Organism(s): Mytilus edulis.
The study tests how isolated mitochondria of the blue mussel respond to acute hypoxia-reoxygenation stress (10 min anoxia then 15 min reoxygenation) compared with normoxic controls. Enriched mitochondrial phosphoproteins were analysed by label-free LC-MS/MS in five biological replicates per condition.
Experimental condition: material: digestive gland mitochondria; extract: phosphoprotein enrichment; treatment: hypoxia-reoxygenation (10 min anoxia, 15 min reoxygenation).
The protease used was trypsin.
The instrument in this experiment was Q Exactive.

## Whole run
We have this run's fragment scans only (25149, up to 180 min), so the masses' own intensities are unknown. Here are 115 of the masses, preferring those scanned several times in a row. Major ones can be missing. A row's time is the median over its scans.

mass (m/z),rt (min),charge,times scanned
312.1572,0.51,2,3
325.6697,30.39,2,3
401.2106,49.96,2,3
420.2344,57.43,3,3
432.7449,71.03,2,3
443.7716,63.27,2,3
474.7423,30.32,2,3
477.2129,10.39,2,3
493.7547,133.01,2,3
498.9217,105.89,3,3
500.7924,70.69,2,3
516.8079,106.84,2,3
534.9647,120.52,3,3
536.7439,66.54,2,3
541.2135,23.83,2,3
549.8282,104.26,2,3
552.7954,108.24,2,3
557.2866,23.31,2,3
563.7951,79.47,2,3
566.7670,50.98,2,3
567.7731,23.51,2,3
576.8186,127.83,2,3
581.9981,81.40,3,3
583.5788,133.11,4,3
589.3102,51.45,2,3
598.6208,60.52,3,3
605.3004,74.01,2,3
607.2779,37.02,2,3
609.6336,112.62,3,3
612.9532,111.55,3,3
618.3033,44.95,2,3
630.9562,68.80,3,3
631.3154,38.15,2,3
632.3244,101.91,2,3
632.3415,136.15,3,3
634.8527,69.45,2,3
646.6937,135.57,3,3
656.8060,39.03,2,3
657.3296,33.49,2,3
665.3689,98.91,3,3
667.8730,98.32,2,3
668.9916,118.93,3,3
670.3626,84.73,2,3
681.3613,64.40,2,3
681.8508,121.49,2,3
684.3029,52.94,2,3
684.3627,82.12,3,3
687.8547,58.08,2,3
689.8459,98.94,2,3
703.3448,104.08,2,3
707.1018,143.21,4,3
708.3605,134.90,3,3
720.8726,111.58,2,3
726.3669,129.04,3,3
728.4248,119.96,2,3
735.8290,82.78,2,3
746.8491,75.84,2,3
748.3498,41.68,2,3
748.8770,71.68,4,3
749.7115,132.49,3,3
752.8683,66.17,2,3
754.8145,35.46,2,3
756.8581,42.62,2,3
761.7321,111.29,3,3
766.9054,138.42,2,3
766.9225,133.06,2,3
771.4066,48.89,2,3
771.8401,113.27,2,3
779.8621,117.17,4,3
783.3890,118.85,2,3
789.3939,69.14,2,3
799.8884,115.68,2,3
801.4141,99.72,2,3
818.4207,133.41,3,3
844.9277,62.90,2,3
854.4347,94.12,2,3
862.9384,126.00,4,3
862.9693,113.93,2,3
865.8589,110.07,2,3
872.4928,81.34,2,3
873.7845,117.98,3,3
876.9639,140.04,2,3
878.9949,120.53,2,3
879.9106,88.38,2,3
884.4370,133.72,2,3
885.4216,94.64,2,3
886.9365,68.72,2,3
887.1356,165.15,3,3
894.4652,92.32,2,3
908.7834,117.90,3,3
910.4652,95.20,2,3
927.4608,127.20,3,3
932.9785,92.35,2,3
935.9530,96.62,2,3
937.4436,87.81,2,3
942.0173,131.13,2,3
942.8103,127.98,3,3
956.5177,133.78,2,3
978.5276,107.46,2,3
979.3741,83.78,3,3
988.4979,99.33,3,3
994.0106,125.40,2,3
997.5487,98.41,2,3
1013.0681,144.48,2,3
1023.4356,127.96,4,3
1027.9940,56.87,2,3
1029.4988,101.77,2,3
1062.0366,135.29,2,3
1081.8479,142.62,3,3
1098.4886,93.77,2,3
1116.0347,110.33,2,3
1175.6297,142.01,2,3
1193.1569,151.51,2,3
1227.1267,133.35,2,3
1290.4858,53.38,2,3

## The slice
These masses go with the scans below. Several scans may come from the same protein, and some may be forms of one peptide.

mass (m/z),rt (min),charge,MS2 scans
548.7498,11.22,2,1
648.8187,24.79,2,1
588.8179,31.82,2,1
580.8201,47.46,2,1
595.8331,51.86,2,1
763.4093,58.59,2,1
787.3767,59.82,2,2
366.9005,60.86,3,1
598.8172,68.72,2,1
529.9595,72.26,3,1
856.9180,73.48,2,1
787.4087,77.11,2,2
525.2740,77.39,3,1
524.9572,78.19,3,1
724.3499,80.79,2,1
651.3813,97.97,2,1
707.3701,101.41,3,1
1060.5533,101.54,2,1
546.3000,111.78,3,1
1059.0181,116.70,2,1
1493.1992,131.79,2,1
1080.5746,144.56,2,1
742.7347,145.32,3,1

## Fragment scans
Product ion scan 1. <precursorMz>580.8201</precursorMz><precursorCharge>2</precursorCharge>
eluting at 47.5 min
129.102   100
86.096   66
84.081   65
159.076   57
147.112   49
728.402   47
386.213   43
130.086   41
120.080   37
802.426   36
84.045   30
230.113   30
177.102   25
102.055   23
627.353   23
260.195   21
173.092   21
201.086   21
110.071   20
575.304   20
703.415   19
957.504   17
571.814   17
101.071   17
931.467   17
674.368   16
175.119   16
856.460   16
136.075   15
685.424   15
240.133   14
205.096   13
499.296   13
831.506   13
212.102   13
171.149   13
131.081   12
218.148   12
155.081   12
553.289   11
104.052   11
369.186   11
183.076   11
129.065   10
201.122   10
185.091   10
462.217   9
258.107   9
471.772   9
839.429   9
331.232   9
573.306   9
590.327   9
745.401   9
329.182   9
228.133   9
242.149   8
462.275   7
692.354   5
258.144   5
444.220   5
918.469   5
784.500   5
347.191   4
Peak annotations:
ion	m/z
y1	147.112
y2	260.195
y3	331.232
y4	462.275
y5	590.327
y6	703.415
y7	831.506
b2	201.086
y1-H2O	129.102
y1-NH3	130.086
y5-NH3	573.306
y8-H2O(2+)	471.772
b2-H2O	183.076
b5-H2O	553.289
a1	102.055
a2	173.092
precursor-H2O(2+)	571.814
int(AEK)	329.182
imm E-H2O	84.045
imm K-NH3	84.081
imm L/I	86.096
imm Q	101.071
imm M	104.052
Leading candidate: EAEKLQMALK 99%
Protein: Acyl-CoA dehydrogenase family member 11 (MEDL_67430, A0A8S3VH60)
Probable second peptide in the scan: TGAEGAVLDEAK, 2+, precursor 580.79. Ions: b2 159.076, y2 218.148, b3 230.113, y3 347.191, y4 462.217, y5 575.304, y6 674.368, y7 745.401, y8 802.426, y9 931.467

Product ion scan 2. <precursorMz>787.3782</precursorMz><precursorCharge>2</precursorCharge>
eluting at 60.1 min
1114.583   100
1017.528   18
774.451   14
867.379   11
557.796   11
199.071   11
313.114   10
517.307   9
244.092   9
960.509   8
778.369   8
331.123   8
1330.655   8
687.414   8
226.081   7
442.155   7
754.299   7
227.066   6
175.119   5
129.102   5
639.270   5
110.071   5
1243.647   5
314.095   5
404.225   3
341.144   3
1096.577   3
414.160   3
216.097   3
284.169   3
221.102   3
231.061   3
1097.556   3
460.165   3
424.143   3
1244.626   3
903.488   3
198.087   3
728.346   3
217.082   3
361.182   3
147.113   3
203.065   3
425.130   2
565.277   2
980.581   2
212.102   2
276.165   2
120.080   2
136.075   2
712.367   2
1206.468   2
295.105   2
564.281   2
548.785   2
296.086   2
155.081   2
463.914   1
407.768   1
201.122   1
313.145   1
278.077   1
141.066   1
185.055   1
Peak annotations:
ion	m/z
y1	175.119
y2	276.165
y3	404.225
y4	517.307
y6	687.414
y7	774.451
y8	903.488
y9	960.509
y10	1017.528
y11	1114.583
y11(2+)	557.796
y13	1330.655
b2	244.092
b3	331.123
b4	460.165
y11-H2O	1096.577
y11-NH3	1097.556
y11-H2O(2+)	548.785
b2-H2O	226.081
b2-NH3	227.066
b3-H2O	313.114
b3-NH3	314.095
b4-H2O	442.155
a2	216.097
precursor-H2O(2+)	778.369
int(PG)	155.081
int(DS-H2O)	185.055
int(SE-H2O)	199.071
int(DS)	203.065
int(PGG)	212.102
int(SE)	217.082
int(EPGG)	341.144
Leading candidate: QDSEPGGESGILQTR 99%
Protein: Ubiquitin-like-conjugating enzyme ATG3 (MEDL_6550, A0A8S3Q4G9)

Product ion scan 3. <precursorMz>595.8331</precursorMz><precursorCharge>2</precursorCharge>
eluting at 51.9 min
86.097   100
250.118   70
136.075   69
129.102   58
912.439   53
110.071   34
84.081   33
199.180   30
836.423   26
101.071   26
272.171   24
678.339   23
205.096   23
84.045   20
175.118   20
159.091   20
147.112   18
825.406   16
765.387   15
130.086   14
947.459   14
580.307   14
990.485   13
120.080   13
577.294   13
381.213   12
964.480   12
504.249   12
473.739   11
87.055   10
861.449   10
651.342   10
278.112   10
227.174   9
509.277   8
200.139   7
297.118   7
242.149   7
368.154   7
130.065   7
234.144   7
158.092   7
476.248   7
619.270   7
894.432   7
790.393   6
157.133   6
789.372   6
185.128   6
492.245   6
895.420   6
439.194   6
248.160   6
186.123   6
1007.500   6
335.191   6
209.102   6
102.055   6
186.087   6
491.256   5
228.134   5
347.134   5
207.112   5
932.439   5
Peak annotations:
ion	m/z
y1	147.112
y2	234.144
y3	381.213
y5	580.307
y6	651.342
y7	765.387
y8	836.423
y9	964.480
b2	227.174
y1-H2O	129.102
y1-NH3	130.086
y4-H2O	491.256
y4-NH3	492.245
y9-NH3	947.459
y9-H2O(2+)	473.739
a2	199.180
imm Q-NH3	84.045
imm K-NH3	84.081
imm L/I	86.097
imm N	87.055
imm Q	101.071
imm F	120.080
Leading candidate: ILQANAAQFSK 90%
Protein: Biogenesis of lysosome-related organelles complex 1 subunit 1 (MEDL_40421, A0A8S3T1C8)

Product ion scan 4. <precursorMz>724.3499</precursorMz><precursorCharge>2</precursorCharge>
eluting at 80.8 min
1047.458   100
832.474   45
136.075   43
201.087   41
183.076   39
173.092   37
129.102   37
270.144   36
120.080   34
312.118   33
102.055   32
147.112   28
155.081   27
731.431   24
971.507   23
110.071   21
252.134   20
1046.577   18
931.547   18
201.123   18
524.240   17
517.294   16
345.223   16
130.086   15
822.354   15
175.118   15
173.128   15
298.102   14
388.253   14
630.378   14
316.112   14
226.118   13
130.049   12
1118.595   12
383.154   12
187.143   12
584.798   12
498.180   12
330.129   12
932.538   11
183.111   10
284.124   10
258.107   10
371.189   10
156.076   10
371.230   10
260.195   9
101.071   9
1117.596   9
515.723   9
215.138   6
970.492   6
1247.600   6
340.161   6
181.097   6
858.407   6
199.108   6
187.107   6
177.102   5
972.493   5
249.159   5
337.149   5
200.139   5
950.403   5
Peak annotations:
ion	m/z
y1	175.118
y3	345.223
y7	822.354
y8	950.403
y9	1047.458
y9(2+)	524.240
y11	1247.600
b2	201.123
y9-NH3(2+)	515.723
b2-H2O	183.111
b3-H2O	270.144
a2	173.128
int(ADA)	258.107
imm Q	101.071
Leading candidate: LSSIPQC[+57.0215]MADAVR 85%
Protein: DHRS7B (MEDL_14234, A0A8S3R352)

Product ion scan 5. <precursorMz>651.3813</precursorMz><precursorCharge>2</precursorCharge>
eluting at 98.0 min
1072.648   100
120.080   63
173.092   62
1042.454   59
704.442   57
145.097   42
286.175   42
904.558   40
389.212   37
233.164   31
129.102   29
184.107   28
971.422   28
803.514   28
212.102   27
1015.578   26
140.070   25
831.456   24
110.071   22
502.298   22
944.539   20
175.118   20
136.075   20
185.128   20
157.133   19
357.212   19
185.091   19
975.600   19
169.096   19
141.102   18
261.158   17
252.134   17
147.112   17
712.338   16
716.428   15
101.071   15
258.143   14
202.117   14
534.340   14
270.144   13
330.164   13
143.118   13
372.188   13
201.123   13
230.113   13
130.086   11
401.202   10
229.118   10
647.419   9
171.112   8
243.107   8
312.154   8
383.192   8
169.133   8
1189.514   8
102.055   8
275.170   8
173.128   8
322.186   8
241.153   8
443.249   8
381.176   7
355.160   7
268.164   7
Peak annotations:
ion	m/z
y1	175.118
y2	322.186
y4	534.340
y5	647.419
y6	704.442
y7	803.514
y8	904.558
y9	975.600
y10	1072.648
b2	230.113
b2-H2O	212.102
b4-NH3	381.176
a1	101.071
a2	202.117
int(TPA-H2O)	252.134
int(TVG)	258.143
int(TPA)	270.144
imm F	120.080
Leading candidate: QTPATVGILVFR 99%
Protein: MPDZ (MEDL_60735, A0A8S3V2I2)
Probable second peptide in the scan: TAIAIDTIINQK, 2+, precursor 650.88. Ions: y1 147.112, b2 173.092, y2 275.170, b3 286.175, b4 357.212, y3 389.212, y4 502.298, y6 716.428, y7 831.456, y8 944.539, y9 1015.578

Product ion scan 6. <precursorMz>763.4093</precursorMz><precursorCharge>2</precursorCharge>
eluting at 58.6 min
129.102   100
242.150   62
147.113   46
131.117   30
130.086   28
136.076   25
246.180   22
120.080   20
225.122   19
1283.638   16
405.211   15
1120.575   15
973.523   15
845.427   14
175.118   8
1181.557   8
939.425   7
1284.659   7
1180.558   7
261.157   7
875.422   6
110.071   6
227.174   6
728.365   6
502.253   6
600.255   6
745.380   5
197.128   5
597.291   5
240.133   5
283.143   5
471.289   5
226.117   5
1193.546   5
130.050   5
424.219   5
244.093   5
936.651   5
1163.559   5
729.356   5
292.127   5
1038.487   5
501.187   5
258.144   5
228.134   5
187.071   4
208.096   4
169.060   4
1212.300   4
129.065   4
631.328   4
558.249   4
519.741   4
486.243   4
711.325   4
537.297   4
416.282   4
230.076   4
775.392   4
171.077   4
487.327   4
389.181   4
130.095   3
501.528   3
Peak annotations: none
Leading candidate: unassigned

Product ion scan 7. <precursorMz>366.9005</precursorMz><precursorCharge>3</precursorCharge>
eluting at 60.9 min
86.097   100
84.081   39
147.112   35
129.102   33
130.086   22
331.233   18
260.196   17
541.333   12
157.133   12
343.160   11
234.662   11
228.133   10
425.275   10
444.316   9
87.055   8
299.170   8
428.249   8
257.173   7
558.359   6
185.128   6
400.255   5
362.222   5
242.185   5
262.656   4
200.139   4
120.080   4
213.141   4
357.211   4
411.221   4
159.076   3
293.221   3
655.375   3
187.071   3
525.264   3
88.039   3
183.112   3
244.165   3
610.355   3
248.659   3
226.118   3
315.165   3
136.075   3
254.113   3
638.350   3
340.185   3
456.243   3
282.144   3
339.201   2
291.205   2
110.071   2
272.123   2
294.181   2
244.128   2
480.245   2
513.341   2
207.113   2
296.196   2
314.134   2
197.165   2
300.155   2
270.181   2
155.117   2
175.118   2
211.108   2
Peak annotations:
ion	m/z
y1	147.112
y2	260.196
y3	331.233
y4	444.316
y5	558.359
b2	242.185
b3	357.211
b4	428.249
b5	541.333
b6	655.375
y1-H2O	129.102
y1-NH3	130.086
b3-H2O	339.201
b3-NH3	340.185
b4-NH3	411.221
b5-NH3(2+)	262.656
b6-NH3	638.350
a4	400.255
a5	513.341
int(AL-CO)	157.133
int(DA-CO)	159.076
int(AL)	185.128
int(DA)	187.071
int(LN-CO)	200.139
int(LN)	228.133
int(KD)	244.128
int(ALN)	299.170
int(DAL)	300.155
int(KDA)	315.165
imm K-NH3	84.081
imm L/I	86.097
imm N	87.055
imm D	88.039
Leading candidate: LKDALNLAIK 99%
Protein: Proteasome subunit alpha type (MEDL_8808, A0A8S3QEN5)

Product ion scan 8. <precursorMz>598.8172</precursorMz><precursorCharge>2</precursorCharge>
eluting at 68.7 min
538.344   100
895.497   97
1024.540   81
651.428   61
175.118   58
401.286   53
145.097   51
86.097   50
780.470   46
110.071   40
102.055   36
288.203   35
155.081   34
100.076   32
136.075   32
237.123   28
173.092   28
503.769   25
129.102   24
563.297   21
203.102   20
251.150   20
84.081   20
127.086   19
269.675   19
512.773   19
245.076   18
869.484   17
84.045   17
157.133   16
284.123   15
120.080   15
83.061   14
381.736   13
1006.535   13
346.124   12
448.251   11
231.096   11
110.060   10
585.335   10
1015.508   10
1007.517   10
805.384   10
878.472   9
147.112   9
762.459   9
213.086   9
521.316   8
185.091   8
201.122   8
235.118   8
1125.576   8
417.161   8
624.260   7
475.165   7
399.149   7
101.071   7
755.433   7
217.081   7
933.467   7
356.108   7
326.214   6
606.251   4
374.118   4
Peak annotations:
ion	m/z
y1	175.118
y2	288.203
y3	401.286
y4	538.344
y5	651.428
y5(2+)	326.214
y6	780.470
y7	895.497
y7(2+)	448.251
y8	1024.540
y8(2+)	512.773
y9(2+)	563.297
b2	173.092
b4	417.161
y4-NH3	521.316
y6-H2O	762.459
y6-H2O(2+)	381.736
y7-NH3	878.472
y8-H2O	1006.535
y8-NH3	1007.517
y8-H2O(2+)	503.769
b2-H2O	155.081
b3-H2O	284.123
b4-H2O	399.149
a2	145.097
int(TE-CO)	203.102
int(TE-H2O)	213.086
int(ED-CO)	217.081
int(TE)	231.096
int(ED)	245.076
int(LH)	251.150
int(TED)	346.124
int(EDE-H2O)	356.108
int(EDE)	374.118
int(TEDE)	475.165
imm E-H2O	84.045
imm L/I	86.097
imm E	102.055
imm H	110.071
Leading candidate: ATEDELHLLR 99%
Protein: Acyl-CoA dehydrogenase family member 11 (MEDL_67430, A0A8S3VH60)

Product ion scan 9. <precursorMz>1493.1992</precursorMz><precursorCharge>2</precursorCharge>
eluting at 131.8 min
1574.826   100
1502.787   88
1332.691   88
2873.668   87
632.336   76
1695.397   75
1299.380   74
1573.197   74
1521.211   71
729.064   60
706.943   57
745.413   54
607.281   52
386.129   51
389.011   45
Peak annotations:
ion	m/z
y5	632.336
y6	745.413
y12	1332.691
y14	1502.787
Leading candidate: IYNLNDDM[+15.9949]AC[+57.0215]SVAGITSDANVLTNELR 60%
Protein: Proteasome subunit alpha type (MEDL_8808, A0A8S3QEN5), if the peptide is right

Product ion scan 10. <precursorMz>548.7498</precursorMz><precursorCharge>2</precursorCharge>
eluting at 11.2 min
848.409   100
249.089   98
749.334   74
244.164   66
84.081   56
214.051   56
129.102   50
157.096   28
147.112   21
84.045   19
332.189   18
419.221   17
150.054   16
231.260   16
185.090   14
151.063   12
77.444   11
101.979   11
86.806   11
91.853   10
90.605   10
Peak annotations:
ion	m/z
y1	147.112
y3	332.189
y4	419.221
y7	749.334
y8	848.409
b2	249.089
y1-H2O	129.102
b2-CH4SO	185.090
imm Q-NH3	84.045
imm K-NH3	84.081
Leading candidate: TM[+15.9949]VSDQSGQK 99%
Protein: ABCD3 (MEDL_44810, A0A8S3TEX9)

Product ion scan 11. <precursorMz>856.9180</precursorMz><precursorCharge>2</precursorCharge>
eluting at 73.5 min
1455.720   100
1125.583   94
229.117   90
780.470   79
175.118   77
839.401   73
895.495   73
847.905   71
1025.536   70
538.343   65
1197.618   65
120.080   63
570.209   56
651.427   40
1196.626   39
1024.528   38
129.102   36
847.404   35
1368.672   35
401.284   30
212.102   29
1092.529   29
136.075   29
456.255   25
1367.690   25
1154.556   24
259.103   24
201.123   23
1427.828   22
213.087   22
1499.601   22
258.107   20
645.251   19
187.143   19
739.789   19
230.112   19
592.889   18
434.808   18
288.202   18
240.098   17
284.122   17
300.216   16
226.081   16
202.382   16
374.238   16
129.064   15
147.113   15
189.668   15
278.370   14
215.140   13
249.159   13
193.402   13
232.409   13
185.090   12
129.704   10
Peak annotations:
ion	m/z
y1	175.118
y2	288.202
y3	401.284
y4	538.343
y5	651.427
y6	780.470
y7	895.495
y8	1024.528
y9	1125.583
y10	1196.626
y12	1367.690
b2	258.107
b2-H2O	240.098
b6-NH3	570.209
a2	230.112
precursor-H2O(2+)	847.404
precursor-NH3(2+)	847.905
int(SGN)	259.103
y8 iso1	1025.536
Leading candidate: QESGNATEDELHLLR picked at isotope +1 95%
Protein: Acyl-CoA dehydrogenase family member 11 (MEDL_67430, A0A8S3VH60)

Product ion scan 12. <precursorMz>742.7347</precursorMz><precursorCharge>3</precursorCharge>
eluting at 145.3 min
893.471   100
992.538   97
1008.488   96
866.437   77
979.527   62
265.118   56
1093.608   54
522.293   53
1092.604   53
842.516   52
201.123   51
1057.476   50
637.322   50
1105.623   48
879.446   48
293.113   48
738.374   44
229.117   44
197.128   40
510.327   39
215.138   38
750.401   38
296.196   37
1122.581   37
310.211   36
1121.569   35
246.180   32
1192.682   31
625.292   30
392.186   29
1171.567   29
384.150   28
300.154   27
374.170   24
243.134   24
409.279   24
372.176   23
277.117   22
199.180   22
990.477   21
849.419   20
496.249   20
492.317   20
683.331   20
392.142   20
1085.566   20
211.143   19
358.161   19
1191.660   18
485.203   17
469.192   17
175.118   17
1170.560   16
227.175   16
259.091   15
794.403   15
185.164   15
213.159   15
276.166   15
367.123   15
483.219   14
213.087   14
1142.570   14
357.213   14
Peak annotations:
ion	m/z
y2	246.180
y4	522.293
y5	637.322
y6	750.401
y7	879.446
y8	1008.488
y9	1121.569
b2	197.128
b3	310.211
b4	409.279
b5	510.327
b9	893.471
b10	992.538
b11	1105.623
y3-H2O	357.213
y8-H2O	990.477
b5-H2O	492.317
int(ELD)	358.161
int(IEE)	372.176
int(PNGD)	384.150
int(DFE)	392.142
int(PNGDV)	483.219
y9 iso1	1122.581
Leading candidate: VPLVTPNGDVLIEELDFEVK 99%
Protein: ABCD3 (MEDL_44810, A0A8S3TEX9)

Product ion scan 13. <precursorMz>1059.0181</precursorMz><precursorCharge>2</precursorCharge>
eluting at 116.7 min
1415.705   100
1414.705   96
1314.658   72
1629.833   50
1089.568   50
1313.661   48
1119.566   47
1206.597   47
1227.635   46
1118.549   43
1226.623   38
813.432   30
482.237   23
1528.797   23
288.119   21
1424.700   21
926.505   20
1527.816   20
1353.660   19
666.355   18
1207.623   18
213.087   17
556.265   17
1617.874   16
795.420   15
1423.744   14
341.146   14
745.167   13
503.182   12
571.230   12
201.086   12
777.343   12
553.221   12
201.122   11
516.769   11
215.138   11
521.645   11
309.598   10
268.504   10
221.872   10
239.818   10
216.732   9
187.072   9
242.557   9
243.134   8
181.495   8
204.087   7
Peak annotations: none
Leading candidate: not identified

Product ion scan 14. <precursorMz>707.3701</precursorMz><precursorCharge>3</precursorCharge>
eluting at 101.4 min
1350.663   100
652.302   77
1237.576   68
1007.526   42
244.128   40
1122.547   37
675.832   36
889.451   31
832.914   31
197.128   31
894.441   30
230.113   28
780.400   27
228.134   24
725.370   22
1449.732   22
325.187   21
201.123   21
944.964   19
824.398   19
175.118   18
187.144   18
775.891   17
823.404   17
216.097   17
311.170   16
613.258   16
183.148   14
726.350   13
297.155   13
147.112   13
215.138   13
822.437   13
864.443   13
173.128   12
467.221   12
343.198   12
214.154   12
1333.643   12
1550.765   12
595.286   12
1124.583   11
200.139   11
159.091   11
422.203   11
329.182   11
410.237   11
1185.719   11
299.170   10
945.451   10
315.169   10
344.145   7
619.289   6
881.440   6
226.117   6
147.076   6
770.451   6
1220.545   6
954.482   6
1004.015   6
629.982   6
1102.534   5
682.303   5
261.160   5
Peak annotations:
ion	m/z
y1	175.118
y3	467.221
y4	595.286
y5	652.302
y6	780.400
y7	894.441
y8	1007.526
y9	1122.547
y10	1237.576
y10(2+)	619.289
y11	1350.663
y11(2+)	675.832
y12	1449.732
y12(2+)	725.370
y13	1550.765
y13(2+)	775.891
y14(2+)	832.914
y15(2+)	889.451
y17(2+)	1004.015
b2	215.138
b3	343.198
b7	770.451
y10-NH3	1220.545
y11-NH3	1333.643
y14-NH3(2+)	824.398
y16-NH3(2+)	944.964
b2-H2O	197.128
b3-H2O	325.187
a2	187.144
int(TV-CO)	173.128
int(LN-CO)	200.139
int(TV)	201.123
int(NT)	216.097
int(LN)	228.134
int(TQ)	230.113
int(LNT-H2O)	311.170
int(LNT)	329.182
int(LDD)	344.145
Leading candidate: ITQLNTVLDDLNKGQYER 99%
Protein: ABCD3 (MEDL_44810, A0A8S3TEX9)

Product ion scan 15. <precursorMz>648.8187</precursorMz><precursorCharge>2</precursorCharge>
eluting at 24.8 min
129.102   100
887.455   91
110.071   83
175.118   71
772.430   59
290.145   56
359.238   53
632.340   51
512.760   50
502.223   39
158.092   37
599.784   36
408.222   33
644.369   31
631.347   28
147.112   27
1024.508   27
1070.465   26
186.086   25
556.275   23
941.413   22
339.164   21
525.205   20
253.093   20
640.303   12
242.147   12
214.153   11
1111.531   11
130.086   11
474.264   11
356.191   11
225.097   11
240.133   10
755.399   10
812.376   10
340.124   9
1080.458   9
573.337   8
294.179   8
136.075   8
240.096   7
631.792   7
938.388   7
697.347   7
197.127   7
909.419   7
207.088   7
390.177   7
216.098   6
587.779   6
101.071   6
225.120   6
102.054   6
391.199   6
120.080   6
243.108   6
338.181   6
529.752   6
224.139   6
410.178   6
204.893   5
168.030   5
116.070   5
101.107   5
Peak annotations:
ion	m/z
y1	175.118
y3	359.238
y4	474.264
y5	573.337
y6	644.369
y7	772.430
y8	887.455
y9	1024.508
y9(2+)	512.760
y10	1111.531
y10(2+)	556.275
b2	186.086
b4	410.178
b5	525.205
b9	938.388
y7-NH3	755.399
a2	158.092
precursor-NH3(2+)	640.303
int(SH-H2O)	207.088
int(SH)	225.097
int(HD)	253.093
int(SHD)	340.124
imm Q	101.071
imm H	110.071
Leading candidate: NASHDQAVDAIR 99%
Protein: MPDZ (MEDL_60735, A0A8S3V2I2)

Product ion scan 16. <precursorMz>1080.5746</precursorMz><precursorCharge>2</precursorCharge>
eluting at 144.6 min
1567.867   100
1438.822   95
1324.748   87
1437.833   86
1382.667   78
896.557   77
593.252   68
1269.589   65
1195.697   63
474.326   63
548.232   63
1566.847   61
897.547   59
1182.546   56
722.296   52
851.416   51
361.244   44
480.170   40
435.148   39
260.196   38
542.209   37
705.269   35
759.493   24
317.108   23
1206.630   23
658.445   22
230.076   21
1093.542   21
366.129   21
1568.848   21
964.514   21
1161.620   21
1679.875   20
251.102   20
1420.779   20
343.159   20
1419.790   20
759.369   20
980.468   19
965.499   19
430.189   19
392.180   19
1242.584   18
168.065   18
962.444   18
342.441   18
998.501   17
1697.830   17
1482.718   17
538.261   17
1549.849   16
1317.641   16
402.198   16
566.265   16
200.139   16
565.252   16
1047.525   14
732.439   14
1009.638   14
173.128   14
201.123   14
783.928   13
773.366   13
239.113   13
Peak annotations: none
Leading candidate: no peptide assigned

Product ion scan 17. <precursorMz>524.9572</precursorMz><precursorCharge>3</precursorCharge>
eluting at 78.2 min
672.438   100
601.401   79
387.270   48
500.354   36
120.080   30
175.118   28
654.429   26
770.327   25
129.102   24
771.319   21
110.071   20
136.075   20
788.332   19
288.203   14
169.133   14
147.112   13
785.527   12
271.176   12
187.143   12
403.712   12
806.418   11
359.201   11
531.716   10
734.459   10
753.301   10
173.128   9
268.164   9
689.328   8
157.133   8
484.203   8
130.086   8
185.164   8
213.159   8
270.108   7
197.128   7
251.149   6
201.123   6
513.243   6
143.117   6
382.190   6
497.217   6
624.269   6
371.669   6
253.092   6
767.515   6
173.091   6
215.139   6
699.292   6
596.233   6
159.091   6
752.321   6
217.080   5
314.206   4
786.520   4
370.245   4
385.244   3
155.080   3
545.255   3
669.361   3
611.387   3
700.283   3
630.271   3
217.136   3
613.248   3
Peak annotations:
ion	m/z
y1	175.118
y2	288.203
y3	387.270
y4	500.354
y5	601.401
y6	672.438
y7	785.527
b5	630.271
b7	788.332
y2-NH3	271.176
y3-NH3	370.245
y6-H2O	654.429
y7-H2O	767.515
b4-NH3	484.203
b5-NH3	613.248
b6-H2O	699.292
b6-NH3	700.283
b7-H2O	770.327
b7-NH3	771.319
int(AT-H2O)	155.080
int(AT)	173.091
int(IV-CO)	185.164
int(TI-CO)	187.143
int(TI-H2O)	197.128
int(IV)	213.159
int(TI)	215.139
int(ES)	217.080
int(TIV)	314.206
int(ATIV)	385.244
Leading candidate: QDKEESAIATIVIR 99%
Protein: T-complex protein 1 subunit theta (MEDL_22322, A0A8S3RFK0)

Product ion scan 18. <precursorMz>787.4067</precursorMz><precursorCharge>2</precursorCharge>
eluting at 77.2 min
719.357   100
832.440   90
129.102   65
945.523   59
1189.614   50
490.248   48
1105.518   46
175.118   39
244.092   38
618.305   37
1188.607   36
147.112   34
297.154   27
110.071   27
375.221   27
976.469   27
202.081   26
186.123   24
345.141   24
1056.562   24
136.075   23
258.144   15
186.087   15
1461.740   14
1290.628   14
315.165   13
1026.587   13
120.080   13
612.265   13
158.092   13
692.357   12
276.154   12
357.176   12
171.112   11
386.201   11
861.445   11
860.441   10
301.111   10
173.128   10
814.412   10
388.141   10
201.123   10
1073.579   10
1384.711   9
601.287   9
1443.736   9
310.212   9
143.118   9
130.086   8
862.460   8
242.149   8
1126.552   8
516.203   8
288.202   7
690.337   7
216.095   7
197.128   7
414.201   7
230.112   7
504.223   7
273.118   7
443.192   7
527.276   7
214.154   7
Peak annotations:
ion	m/z
y1	147.112
y2	276.154
y3	375.221
y4	490.248
y5	618.305
y6	719.357
y7	832.440
y8	945.523
y9	1073.579
y10	1188.607
b2	201.123
b3	315.165
b4	386.201
y1-H2O	129.102
y1-NH3	130.086
y2-H2O	258.144
y5-NH3	601.287
y9-NH3	1056.562
b3-H2O	297.154
b6-NH3	612.265
a2	173.128
int(NA-CO)	158.092
int(NA)	186.087
int(SN)	202.081
int(QL-CO)	214.154
int(DQ-CO)	216.095
int(TQ)	230.112
int(QL)	242.149
int(DQ)	244.092
int(SNA)	273.118
int(NAD)	301.111
int(TQD)	345.141
int(DQL)	357.176
y10 iso1	1189.614
Leading candidate: ISNADQLLTQDVEK 99%
Protein: ABCD3 (MEDL_44810, A0A8S3TEX9)

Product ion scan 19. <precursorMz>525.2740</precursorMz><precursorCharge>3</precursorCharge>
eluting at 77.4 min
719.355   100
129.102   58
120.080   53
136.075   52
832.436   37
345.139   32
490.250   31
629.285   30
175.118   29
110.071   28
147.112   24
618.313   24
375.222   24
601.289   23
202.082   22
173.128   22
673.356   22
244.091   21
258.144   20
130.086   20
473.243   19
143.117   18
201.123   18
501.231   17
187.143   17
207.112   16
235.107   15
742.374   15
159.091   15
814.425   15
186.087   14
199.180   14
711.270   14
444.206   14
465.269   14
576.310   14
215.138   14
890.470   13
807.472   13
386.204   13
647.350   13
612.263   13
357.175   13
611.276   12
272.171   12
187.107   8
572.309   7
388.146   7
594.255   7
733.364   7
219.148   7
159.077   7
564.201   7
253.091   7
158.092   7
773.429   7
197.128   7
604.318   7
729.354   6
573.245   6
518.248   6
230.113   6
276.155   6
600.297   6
The same neutral mass as scan 18, in a different charge state and at about the same time. Shared peaks include that scan's b4, y1, y2, y3, y4, y5, y6 and y7.
Peak annotations:
ion	m/z
y1	147.112
y2	276.155
y3	375.222
y4	490.250
y5	618.313
y6	719.355
y7	832.436
b2	201.123
b4	386.204
b5	501.231
b6	629.285
b7	742.374
y1-H2O	129.102
y1-NH3	130.086
y2-H2O	258.144
y5-H2O	600.297
y5-NH3	601.289
y7-H2O	814.425
b6-H2O	611.276
b6-NH3	612.263
a2	173.128
int(NA-CO)	158.092
int(NA)	186.087
int(LT-CO)	187.143
int(LT-H2O)	197.128
int(SN)	202.082
int(LT)	215.138
int(TQ)	230.113
int(DQ)	244.091
int(TQD)	345.139
int(DQL)	357.175
int(SNAD)	388.146
int(TQDV)	444.206
Leading candidate: ISNADQLLTQDVEK 99%
Protein: ABCD3 (MEDL_44810, A0A8S3TEX9)

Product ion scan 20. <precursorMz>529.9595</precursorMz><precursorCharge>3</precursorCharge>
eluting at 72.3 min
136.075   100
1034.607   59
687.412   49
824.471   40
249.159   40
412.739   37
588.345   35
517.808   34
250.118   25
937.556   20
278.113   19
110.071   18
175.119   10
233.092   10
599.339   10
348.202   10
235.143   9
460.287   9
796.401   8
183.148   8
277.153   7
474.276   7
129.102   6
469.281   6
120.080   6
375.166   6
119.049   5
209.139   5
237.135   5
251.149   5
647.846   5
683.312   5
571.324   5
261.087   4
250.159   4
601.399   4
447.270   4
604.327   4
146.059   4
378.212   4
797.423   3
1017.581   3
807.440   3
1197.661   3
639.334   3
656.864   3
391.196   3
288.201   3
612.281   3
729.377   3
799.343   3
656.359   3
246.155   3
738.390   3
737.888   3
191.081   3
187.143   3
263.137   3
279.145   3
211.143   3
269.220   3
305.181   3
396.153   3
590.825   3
Peak annotations:
ion	m/z
y1	175.119
y2	246.155
y4	460.287
y5	588.345
y6	687.412
y7	824.471
y7(2+)	412.739
y8	937.556
y8(2+)	469.281
y9	1034.607
y9(2+)	517.808
y10	1197.661
y10(2+)	599.339
y11(2+)	656.359
y12(2+)	737.888
b2	277.153
b3	391.196
y5-NH3	571.324
y7-NH3	807.440
y9-NH3	1017.581
y10-NH3(2+)	590.825
y11-NH3(2+)	647.846
y12-NH3(2+)	729.377
a2	249.159
int(PL-CO)	183.148
int(HV-CO)	209.139
int(PL)	211.143
int(HV)	237.135
int(YN-CO)	250.118
int(LH)	251.149
int(YN)	278.113
int(PLH)	348.202
int(NYP)	375.166
int(PLHV)	447.270
imm H	110.071
imm Y	136.075
y11(2+) iso1	656.864
y12(2+) iso1	738.390
Leading candidate: LYNYPLHVQTLAR 99%
Protein: Acyl-CoA dehydrogenase family member 11 (MEDL_67430, A0A8S3VH60)

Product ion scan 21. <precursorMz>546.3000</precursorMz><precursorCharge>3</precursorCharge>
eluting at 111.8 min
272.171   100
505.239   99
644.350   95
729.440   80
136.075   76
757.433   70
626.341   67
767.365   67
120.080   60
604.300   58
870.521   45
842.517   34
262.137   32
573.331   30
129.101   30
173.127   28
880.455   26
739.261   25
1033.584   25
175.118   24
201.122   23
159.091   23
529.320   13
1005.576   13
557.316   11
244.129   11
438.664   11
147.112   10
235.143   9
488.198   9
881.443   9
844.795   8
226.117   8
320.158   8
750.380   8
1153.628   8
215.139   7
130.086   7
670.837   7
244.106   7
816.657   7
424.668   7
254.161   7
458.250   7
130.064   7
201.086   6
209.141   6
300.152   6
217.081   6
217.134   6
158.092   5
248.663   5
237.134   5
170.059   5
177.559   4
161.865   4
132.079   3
Peak annotations:
ion	m/z
y1	147.112
y2	262.137
y4	505.239
y5	604.300
y6	767.365
y7	880.455
b2	254.161
b3(2+)	201.122
b4	458.250
b5	557.316
b6	644.350
b7	757.433
b8	870.521
b9	1033.584
y1-H2O	129.101
y1-NH3	130.086
y2-H2O	244.129
b2-NH3	237.134
b6-H2O	626.341
a5	529.320
a7	729.440
a8	842.517
int(GW)	244.106
int(YVG)	320.158
imm F	120.080
imm Y	136.075
imm W	159.091
Leading candidate: RPFGVSLLYVGWDK 99%
Protein: Proteasome subunit alpha type (MEDL_8808, A0A8S3QEN5)

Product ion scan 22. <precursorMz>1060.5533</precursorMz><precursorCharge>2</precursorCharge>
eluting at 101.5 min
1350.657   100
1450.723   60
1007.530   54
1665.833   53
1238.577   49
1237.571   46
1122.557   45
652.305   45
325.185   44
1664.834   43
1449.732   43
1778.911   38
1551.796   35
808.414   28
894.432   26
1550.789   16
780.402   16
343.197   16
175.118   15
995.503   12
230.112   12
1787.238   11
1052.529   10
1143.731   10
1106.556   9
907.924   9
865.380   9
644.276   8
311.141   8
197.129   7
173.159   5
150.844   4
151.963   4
Same neutral mass as scan 14, at another charge and at about the same time. Recurring here: scan 14's y6, y7, y8, y9, y10, y11, y12 and y13.
Peak annotations:
ion	m/z
y1	175.118
y5	652.305
y6	780.402
y7	894.432
y8	1007.530
y9	1122.557
y10	1237.571
y11	1350.657
y12	1449.732
y13	1550.789
y14	1664.834
b3	343.197
y17-NH3(2+)	995.503
b2-H2O	197.129
b3-H2O	325.185
int(TQ)	230.112
y10 iso1	1238.577
y14 iso1	1665.833
Leading candidate: ITQLNTVLDDLNKGQYER 99%
Protein: ABCD3 (MEDL_44810, A0A8S3TEX9)

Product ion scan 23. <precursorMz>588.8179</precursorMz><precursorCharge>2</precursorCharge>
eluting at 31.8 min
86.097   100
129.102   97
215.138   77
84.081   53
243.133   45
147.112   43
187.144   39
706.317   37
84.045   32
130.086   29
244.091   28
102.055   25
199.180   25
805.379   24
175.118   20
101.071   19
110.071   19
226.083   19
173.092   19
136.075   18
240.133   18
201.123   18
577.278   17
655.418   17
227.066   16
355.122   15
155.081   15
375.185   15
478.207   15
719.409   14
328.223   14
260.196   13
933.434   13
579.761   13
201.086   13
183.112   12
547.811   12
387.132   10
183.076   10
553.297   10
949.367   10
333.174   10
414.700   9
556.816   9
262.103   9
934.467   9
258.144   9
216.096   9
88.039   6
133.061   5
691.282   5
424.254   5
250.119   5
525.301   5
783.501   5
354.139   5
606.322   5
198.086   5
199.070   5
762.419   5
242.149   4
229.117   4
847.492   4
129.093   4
Compared with scan 1, this peptide measures about 16.00 Da heavier. Recurring here: that scan's b2, y1 and y2. Moved by the same mass: scan 1's y5 to 606.322, y6 to 719.409.
Peak annotations:
ion	m/z
y1	147.112
y2	260.196
y5	606.322
y6	719.409
y7(2+)	424.254
b2	201.086
y1-H2O	129.102
y1-NH3	130.086
y7-CH4SO	783.501
b2-H2O	183.076
b5-H2O	553.297
b7-H2O(2+)	414.700
a1	102.055
a2	173.092
precursor-CH4SO(2+)	556.816
imm E-H2O	84.045
imm K-NH3	84.081
imm L/I	86.097
imm Q	101.071
Leading candidate: EAEKLQM[+15.9949]ALK 99%
Protein: Acyl-CoA dehydrogenase family member 11 (MEDL_67430, A0A8S3VH60)

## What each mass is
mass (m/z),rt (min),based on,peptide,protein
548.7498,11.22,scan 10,TM[+15.9949]VSDQSGQK,ABCD3 (A0A8S3TEX9)
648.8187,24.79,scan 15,NASHDQAVDAIR,MPDZ (A0A8S3V2I2)
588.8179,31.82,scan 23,EAEKLQM[+15.9949]ALK,Acyl-CoA dehydrogenase family member 11 (A0A8S3VH60)
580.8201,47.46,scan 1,EAEKLQMALK,Acyl-CoA dehydrogenase family member 11 (A0A8S3VH60)
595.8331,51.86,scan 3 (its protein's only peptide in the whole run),ILQANAAQFSK,Biogenesis of lysosome-related organelles complex 1 subunit 1 (A0A8S3T1C8) (rests on one peptide)
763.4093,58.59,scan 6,unlabelled,-
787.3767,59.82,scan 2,QDSEPGGESGILQTR,Ubiquitin-like-conjugating enzyme ATG3 (A0A8S3Q4G9)
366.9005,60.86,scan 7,LKDALNLAIK,Proteasome subunit alpha type (A0A8S3QEN5)
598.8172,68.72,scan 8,ATEDELHLLR,Acyl-CoA dehydrogenase family member 11 (A0A8S3VH60)
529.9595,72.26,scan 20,LYNYPLHVQTLAR,Acyl-CoA dehydrogenase family member 11 (A0A8S3VH60)
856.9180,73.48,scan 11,QESGNATEDELHLLR picked at isotope +1,Acyl-CoA dehydrogenase family member 11 (A0A8S3VH60)
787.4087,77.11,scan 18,ISNADQLLTQDVEK,ABCD3 (A0A8S3TEX9)
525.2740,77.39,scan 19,ISNADQLLTQDVEK,ABCD3 (A0A8S3TEX9)
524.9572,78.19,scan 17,QDKEESAIATIVIR,T-complex protein 1 subunit theta (A0A8S3RFK0)
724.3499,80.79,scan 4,LSSIPQC[+57.0215]MADAVR,DHRS7B (A0A8S3R352)
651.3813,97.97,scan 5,QTPATVGILVFR,MPDZ (A0A8S3V2I2)
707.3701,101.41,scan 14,ITQLNTVLDDLNKGQYER,ABCD3 (A0A8S3TEX9)
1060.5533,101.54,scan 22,ITQLNTVLDDLNKGQYER,ABCD3 (A0A8S3TEX9)
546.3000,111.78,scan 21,RPFGVSLLYVGWDK,Proteasome subunit alpha type (A0A8S3QEN5)
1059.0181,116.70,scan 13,unlabelled,-
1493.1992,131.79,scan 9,IYNLNDDM[+15.9949]AC[+57.0215]SVAGITSDANVLTNELR (uncertain),"Proteasome subunit alpha type (A0A8S3QEN5), if the peptide is right"
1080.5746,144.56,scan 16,unlabelled,-
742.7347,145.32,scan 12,VPLVTPNGDVLIEELDFEVK,ABCD3 (A0A8S3TEX9)

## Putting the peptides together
- Scans 1, 8, 11, 20 and 23: 4 peptides of Acyl-CoA dehydrogenase family member 11 (MEDL_67430, A0A8S3VH60). These scans cover residues 183-195, 217-231 and 256-265 of its 349 residues.
- Scans 5 and 15: 2 peptides of MPDZ (MEDL_60735, A0A8S3V2I2). These scans cover residues 617-628 and 1041-1052 of its 1249 residues.
- Scans 7 and 21: 2 peptides of Proteasome subunit alpha type (MEDL_8808, A0A8S3QEN5). These scans cover residues 128-141 and 186-195 of its 255 residues. Scan 9 may belong here too.
- Scans 10, 12, 14, 18, 19 and 22: 4 peptides of ABCD3 (MEDL_44810, A0A8S3TEX9). These scans cover residues 41-54, 433-460 and 485-504 of its 533 residues.